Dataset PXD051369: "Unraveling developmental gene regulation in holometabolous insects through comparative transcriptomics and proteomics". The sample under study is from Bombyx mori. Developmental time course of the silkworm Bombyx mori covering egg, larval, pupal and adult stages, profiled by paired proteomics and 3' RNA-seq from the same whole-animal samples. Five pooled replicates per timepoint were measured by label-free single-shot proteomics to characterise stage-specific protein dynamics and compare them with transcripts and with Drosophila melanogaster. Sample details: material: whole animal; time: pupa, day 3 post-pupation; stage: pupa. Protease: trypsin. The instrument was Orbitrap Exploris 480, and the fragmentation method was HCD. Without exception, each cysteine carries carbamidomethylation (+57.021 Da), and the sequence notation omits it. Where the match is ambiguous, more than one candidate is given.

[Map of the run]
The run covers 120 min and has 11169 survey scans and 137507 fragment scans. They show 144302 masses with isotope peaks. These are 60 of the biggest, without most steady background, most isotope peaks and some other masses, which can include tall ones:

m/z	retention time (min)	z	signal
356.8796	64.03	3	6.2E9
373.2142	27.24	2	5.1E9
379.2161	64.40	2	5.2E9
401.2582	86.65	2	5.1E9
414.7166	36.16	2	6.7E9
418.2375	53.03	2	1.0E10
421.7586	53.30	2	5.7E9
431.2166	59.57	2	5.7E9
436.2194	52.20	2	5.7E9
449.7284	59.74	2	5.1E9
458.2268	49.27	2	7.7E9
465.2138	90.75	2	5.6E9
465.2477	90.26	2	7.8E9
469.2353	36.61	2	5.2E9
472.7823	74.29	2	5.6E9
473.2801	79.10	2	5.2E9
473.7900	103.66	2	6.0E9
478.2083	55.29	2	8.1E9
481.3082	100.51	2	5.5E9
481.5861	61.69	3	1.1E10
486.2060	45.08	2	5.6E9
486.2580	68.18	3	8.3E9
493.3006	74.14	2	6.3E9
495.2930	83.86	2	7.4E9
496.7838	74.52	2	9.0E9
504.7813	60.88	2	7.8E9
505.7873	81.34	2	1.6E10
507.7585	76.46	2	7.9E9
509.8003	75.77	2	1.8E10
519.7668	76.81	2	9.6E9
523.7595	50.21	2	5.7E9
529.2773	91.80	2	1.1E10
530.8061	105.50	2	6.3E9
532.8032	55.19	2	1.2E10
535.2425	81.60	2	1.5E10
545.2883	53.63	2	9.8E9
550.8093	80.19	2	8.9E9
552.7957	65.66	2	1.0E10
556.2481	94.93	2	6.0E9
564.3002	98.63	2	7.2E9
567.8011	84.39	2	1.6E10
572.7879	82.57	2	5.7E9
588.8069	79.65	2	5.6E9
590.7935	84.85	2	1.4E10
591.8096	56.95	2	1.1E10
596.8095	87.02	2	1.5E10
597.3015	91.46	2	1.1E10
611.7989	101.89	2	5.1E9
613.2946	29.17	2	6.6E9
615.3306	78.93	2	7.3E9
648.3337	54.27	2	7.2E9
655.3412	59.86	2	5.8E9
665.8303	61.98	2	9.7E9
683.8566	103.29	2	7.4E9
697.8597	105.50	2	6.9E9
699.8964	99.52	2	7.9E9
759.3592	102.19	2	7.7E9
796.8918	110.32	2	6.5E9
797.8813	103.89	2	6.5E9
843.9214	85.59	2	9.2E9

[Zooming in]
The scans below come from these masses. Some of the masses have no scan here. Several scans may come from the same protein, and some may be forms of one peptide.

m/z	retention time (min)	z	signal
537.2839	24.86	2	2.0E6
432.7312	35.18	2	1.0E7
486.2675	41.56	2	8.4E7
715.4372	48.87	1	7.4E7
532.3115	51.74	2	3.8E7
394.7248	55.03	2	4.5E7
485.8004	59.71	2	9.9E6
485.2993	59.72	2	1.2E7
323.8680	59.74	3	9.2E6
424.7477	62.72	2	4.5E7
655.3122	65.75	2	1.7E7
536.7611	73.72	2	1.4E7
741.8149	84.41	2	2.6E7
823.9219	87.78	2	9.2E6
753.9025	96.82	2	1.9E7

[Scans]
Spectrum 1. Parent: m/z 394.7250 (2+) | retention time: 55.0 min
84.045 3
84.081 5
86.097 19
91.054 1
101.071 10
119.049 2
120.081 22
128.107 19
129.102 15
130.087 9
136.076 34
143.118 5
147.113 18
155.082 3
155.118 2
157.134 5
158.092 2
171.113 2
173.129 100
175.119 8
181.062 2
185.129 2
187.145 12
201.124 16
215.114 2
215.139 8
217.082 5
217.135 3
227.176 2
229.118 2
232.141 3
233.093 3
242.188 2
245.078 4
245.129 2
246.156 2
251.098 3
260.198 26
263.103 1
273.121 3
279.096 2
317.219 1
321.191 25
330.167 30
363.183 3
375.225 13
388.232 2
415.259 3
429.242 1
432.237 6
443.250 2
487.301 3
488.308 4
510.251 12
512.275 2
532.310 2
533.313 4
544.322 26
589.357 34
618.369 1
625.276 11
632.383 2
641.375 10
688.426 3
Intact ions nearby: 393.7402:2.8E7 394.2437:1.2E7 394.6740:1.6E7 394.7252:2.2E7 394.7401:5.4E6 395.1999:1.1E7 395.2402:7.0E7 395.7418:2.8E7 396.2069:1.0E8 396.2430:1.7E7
Plausible peptides:
1. FPGVNVR | 0.98
Peak labels:
ion	m/z
imm(F)	120.081
y1-NH3	158.092
y1	175.119
a2	217.135
b2	245.129
y6^2	321.191
y3	388.232
y4	487.301
y5	544.322
y6	641.375

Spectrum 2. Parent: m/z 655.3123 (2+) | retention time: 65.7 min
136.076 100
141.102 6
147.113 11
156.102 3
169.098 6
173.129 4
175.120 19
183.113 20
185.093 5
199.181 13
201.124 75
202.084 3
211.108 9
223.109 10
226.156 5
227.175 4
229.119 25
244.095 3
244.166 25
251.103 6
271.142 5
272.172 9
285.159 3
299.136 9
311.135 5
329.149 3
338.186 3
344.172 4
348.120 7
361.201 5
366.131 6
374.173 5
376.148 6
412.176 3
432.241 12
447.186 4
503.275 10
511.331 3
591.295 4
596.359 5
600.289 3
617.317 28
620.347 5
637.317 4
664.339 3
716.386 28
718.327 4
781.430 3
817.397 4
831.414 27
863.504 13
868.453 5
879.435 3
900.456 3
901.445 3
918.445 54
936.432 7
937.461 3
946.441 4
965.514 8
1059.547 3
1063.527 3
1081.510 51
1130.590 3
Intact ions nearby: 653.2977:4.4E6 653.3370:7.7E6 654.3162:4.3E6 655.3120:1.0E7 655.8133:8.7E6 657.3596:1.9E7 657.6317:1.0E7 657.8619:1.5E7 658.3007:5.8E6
Plausible peptides:
1. EVYSDVNAAWR | 0.99
Peak labels:
ion	m/z
imm(Y)	136.076
y1	175.120
a2	201.124
b2-H2O	211.108
internal YS-CO	223.109
b2	229.119
internal YS	251.103
internal VNA	285.159
internal DVN	329.149
y2-NH3	344.172
internal YSD-H2O	348.120
y2	361.201
internal YSD	366.131
b3-H2O	374.173
y3	432.241
y4	503.275
y5-NH3	600.289
y5	617.317
y6	716.386
y7	831.414
y8	918.445
y9	1081.510

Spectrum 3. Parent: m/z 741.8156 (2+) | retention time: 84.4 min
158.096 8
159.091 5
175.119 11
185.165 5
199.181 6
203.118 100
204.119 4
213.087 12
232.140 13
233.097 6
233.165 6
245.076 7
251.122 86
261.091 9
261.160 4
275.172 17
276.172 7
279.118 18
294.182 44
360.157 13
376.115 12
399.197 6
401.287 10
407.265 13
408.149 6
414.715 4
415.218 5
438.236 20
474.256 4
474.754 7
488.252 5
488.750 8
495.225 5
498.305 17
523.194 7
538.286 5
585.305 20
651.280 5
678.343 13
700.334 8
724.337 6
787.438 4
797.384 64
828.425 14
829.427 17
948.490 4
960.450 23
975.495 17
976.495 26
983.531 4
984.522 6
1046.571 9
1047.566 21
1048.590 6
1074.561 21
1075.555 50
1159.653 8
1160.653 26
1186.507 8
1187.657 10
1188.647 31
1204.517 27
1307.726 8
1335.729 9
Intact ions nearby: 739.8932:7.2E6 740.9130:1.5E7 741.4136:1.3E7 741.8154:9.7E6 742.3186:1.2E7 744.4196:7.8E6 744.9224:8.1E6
Plausible peptides:
1. FMEDYPDFYGAK | 0.99
Peak labels:
ion	m/z
a2	251.122
y3	275.172
b2	279.118
internal PDF	360.157
y7^2	399.197
y4	438.236
b4	523.194
y5	585.305
internal PDFYGA	651.280
y6	700.334
y7	797.384
y8	960.450
y10-H2O	1186.507
y10	1204.517

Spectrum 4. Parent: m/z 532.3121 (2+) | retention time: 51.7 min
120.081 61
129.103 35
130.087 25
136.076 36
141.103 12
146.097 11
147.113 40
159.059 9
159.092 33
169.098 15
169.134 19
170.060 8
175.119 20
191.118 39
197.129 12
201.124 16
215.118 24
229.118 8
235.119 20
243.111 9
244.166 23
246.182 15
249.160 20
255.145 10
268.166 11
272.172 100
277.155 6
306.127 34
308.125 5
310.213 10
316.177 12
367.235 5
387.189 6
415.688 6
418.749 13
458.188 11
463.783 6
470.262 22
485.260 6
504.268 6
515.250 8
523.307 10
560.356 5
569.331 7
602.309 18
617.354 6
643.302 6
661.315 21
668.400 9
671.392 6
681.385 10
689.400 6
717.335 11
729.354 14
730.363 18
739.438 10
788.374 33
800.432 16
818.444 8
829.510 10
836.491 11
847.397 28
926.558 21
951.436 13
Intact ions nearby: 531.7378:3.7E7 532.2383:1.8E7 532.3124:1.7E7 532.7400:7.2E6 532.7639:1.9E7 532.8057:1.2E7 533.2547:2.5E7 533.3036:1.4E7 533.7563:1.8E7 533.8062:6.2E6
Plausible peptides:
1. HPVLLEEVK | 0.99
Peak labels:
ion	m/z
y1-H2O	129.103
y1-NH3	130.087
y1	147.113
b2	235.119
y2	246.182
b3-H2O	316.177
y8^2	463.783
y4	504.268
precursor-H2O^2	523.307
b5	560.356
y5	617.354
b6-H2O	671.392
b6	689.400
b7-H2O	800.432
b7	818.444
y7	829.510
y8	926.558

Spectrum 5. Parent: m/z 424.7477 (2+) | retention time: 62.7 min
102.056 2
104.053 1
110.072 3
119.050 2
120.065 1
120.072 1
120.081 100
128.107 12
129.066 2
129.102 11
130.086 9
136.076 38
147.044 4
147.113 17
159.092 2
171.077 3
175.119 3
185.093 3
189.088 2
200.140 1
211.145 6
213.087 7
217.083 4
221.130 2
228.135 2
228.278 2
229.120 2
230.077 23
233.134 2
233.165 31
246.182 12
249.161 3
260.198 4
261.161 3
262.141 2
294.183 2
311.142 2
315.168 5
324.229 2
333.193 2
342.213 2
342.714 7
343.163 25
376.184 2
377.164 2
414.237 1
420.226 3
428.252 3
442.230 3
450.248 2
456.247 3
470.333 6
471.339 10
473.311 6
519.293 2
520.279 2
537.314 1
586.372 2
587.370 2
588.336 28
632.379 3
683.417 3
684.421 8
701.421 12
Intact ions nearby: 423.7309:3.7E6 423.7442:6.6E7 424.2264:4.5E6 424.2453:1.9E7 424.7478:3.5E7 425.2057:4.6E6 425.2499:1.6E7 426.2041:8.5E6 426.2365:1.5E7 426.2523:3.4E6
Plausible peptides:
1. FIDNIVK | 0.90
2. FIDIAAAK | 0.05
Peak labels (best match):
ion	m/z
imm(F)	120.081
y1-H2O	129.102
y1-NH3	130.086
y1	147.113
internal NI-CO	200.140
internal NI	228.135
internal ID	229.120
internal DN	230.077
a2	233.165
y2	246.182
b2	261.161
internal IDN	343.163
b3	376.184
internal DNIV	442.230
internal IDNI	456.247
y4	473.311
y5	588.336
y6-H2O	683.417
y6	701.421

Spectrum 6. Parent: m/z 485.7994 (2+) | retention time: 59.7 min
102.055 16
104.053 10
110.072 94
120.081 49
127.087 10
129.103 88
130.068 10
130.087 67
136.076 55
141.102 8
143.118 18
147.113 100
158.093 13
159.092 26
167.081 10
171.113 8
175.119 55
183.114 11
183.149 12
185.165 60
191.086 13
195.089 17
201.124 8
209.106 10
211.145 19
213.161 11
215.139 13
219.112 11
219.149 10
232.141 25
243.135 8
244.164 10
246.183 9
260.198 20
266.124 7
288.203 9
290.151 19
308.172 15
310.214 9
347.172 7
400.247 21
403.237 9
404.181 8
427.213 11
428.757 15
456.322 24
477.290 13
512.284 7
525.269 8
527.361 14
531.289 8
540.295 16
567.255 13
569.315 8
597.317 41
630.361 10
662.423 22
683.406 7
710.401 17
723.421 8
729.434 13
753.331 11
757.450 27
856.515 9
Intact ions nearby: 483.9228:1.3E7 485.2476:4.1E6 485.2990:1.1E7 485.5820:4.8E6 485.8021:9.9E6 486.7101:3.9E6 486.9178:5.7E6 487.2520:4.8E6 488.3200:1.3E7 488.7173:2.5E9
Plausible peptides:
1. IGHAFALIK as its M+1 isotope | 0.99
Peak labels:
ion	m/z
imm(H)	110.072
imm(F)	120.081
y1-H2O	129.103
y1-NH3	130.087
a2	143.118
y1	147.113
b2	171.113
internal GH	195.089
internal HA	209.106
internal AF	219.112
y2	260.198
internal GHA	266.124
internal AFA	290.151
b3	308.172
y7^2	400.247
b8-H2O^2	403.237
internal HAFA	427.213
y8^2	428.757
b6	597.317
y6	662.423
b7	710.401
y8	856.515

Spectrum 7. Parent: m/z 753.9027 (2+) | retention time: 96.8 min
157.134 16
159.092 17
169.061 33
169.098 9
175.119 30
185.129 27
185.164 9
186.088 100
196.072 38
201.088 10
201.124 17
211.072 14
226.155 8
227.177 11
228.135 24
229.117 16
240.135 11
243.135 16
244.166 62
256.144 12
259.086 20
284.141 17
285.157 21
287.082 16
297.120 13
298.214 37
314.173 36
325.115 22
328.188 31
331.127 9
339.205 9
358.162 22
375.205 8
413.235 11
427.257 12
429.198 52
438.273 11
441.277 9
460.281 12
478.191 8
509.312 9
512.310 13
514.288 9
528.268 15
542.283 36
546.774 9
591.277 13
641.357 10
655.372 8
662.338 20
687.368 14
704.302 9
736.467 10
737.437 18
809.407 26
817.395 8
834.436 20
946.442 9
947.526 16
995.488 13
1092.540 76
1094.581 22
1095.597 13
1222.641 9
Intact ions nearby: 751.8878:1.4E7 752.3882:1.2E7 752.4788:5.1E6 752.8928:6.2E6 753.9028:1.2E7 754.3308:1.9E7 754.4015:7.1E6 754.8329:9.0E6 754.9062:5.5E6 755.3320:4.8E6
Plausible peptides:
1. GQVQFLFSENIPK | 0.99
Peak labels:
ion	m/z
b2-NH3	169.061
b2	186.088
y2-H2O	226.155
y2	244.166
b3	285.157
internal SEN	331.127
internal VQF	375.205
internal FSEN	478.191
y6	687.368
y7	834.436
y8	947.526
y9	1094.581
y10	1222.641

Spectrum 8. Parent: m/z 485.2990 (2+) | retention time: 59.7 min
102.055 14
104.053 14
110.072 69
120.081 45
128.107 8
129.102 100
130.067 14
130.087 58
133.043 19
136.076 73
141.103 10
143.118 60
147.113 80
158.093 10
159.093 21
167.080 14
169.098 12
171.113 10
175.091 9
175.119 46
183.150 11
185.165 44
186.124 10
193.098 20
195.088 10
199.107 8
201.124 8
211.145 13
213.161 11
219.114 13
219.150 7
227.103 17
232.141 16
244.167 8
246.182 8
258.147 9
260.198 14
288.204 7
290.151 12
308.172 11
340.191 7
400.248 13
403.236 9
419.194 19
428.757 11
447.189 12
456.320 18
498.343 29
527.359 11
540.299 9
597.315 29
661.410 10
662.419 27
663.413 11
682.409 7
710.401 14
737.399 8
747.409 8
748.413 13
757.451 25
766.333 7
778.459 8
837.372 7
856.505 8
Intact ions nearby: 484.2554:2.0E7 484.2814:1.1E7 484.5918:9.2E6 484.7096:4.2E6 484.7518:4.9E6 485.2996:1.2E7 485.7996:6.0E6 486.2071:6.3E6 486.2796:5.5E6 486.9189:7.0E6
Plausible peptides:
1. IGHAFALIK | 0.99
Peak labels:
ion	m/z
imm(H)	110.072
imm(F)	120.081
y1-H2O	129.102
y1-NH3	130.087
a2	143.118
y1	147.113
b2	171.113
y2	260.198
internal AFA	290.151
b3	308.172
y7^2	400.248
internal AFAL	403.236
y8^2	428.757
b6	597.315
y6	662.419
a7	682.409
b7	710.401
y8	856.505

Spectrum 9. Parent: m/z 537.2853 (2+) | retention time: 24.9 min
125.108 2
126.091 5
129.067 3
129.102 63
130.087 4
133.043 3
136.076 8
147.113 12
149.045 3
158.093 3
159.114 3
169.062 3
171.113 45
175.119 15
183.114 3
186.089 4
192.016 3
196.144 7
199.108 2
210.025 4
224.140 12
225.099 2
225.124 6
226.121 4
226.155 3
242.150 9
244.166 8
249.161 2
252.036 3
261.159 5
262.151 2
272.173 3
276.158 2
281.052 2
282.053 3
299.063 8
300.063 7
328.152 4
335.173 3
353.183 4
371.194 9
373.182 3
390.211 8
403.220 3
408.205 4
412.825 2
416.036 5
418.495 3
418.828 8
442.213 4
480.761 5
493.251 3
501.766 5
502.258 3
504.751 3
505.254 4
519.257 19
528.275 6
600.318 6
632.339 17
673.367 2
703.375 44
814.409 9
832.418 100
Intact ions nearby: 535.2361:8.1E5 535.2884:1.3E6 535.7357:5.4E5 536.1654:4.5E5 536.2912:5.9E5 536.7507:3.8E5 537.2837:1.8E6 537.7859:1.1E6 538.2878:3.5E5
Plausible peptides:
1. VAAESPSREK | 0.60
Peak labels:
ion	m/z
y1-H2O	129.102
y1-NH3	130.087
y1	147.113
b2	171.113
b3-H2O	224.140
b3	242.150
y2	276.158
b4-H2O	353.183
b4	371.194
internal SRE	373.182
y4-NH3	502.258
precursor-H2O^2	528.275
y6	703.375
y7-H2O	814.409
y7	832.418

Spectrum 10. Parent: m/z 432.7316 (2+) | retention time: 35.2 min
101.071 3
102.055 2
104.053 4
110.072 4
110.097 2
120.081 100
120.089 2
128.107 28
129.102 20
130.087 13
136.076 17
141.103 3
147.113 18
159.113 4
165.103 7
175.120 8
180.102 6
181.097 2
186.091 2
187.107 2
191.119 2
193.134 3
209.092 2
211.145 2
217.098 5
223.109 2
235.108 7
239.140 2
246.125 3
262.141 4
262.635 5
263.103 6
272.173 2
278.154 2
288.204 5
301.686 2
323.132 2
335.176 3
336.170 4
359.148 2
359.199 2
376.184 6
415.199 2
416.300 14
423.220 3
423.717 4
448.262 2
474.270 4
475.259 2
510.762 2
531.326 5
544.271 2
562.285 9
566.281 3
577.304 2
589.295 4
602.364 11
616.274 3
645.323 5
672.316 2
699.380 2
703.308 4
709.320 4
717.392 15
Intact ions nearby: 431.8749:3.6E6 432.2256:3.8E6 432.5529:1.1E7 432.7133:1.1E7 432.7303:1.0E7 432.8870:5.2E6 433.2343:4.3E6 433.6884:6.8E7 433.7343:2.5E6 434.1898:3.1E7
Plausible peptides:
1. FDADLRK | 0.99
Peak labels:
ion	m/z
imm(F)	120.081
y1-H2O	129.102
y1-NH3	130.087
y1	147.113
a2	235.108
b2	263.103
y5^2	301.686
y6^2	359.199
y3	416.300
y4	531.326
y5	602.364
y6-H2O	699.380
y6	717.392

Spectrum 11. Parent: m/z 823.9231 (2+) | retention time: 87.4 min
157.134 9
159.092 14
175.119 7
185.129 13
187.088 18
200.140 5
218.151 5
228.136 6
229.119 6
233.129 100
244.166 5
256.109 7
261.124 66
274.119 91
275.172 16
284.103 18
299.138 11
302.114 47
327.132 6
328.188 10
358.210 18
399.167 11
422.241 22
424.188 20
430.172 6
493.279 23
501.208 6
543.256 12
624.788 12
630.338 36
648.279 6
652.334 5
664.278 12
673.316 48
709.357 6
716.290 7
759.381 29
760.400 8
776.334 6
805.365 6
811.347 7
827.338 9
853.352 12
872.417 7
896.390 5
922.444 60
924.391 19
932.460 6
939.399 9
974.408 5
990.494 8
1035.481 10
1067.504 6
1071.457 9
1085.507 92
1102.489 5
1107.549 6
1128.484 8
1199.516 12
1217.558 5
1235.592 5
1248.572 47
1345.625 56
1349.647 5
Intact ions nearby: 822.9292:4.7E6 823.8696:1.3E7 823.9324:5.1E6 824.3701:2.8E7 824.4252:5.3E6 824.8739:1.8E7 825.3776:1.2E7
Plausible peptides:
1. LALNSLYYSTYPNK | 0.90
Peak labels:
ion	m/z
a2	157.134
b2	185.129
y3	358.210
y6	709.357
y7	872.417
y8	1035.481
y10	1235.592
y11	1349.647
Likely interfering peptide: DWPYYYEHAFGAK (2+, m/z 823.86): y2 218.151, y3 275.172, b2 302.114, b3 399.167, y4 422.241, y5 493.279, y6 630.338, y7 759.381, y8 922.444, y9 1085.507, y10 1248.572, y11 1345.625

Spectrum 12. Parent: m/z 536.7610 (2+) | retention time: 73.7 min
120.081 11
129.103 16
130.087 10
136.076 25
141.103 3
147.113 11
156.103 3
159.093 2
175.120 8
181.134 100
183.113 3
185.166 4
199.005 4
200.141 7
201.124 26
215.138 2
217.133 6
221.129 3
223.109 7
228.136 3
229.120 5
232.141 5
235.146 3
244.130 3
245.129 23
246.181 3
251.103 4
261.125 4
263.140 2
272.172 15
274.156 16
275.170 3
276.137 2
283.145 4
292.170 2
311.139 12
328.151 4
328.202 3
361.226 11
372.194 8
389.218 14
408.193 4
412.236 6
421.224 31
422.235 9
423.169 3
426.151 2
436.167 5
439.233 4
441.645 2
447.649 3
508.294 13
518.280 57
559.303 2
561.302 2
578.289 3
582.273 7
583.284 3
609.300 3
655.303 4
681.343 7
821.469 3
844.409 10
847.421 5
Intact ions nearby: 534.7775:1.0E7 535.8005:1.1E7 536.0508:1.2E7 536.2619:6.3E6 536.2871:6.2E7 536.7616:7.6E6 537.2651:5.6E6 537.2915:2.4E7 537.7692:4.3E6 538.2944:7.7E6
Plausible peptides:
1. DLYVCFQK | 0.99
Peak labels:
ion	m/z
imm(F)	120.081
y1-H2O	129.103
y1-NH3	130.087
imm(Y)	136.076
y1	147.113
a2	201.124
b2	229.120
y2	275.170
internal YVC	423.169
internal CFQ	436.167
y4	582.273
y5	681.343
y6	844.409

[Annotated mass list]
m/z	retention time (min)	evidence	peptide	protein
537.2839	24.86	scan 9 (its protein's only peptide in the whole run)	VAAESPSREK (uncertain)	PH domain-containing protein (A0A8R2LY11), if the peptide is right (rests on one peptide)
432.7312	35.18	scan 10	FDADLRK	Adenosine deaminase (A0A8R2R078)
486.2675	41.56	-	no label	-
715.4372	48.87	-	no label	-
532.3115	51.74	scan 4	HPVLLEEVK	Adenosine deaminase (A0A8R2R078)
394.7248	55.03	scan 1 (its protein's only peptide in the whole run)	FPGVNVR	Asp (rests on one peptide)
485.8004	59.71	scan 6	IGHAFALIK as its M+1 isotope	Adenosine deaminase (A0A8R2R078)
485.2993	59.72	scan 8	IGHAFALIK	Adenosine deaminase (A0A8R2R078)
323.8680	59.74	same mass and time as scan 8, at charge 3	IGHAFALIK	Adenosine deaminase (A0A8R2R078)
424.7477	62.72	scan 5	FIDNIVK	Adenosine deaminase (A0A8R2R078)
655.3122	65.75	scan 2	EVYSDVNAAWR	Adenosine deaminase (A0A8R2R078)
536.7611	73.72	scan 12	DLYVCFQK	Adenosine deaminase (A0A8R2R078)
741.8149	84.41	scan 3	FMEDYPDFYGAK	Adenosine deaminase (A0A8R2R078)
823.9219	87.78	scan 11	LALNSLYYSTYPNK	Adenosine deaminase (A0A8R2R078)
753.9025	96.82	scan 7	GQVQFLFSENIPK	Adenosine deaminase (A0A8R2R078)

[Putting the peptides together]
- Scans 2, 3, 4, 5, 6, 7, 8, 10, 11 and 12: 9 peptides of Adenosine deaminase (A0A8R2R078). These scans cover residues 122-142, 165-171, 182-192, 263-274, 366-383, 459-472 and 486-492 of its 495 residues.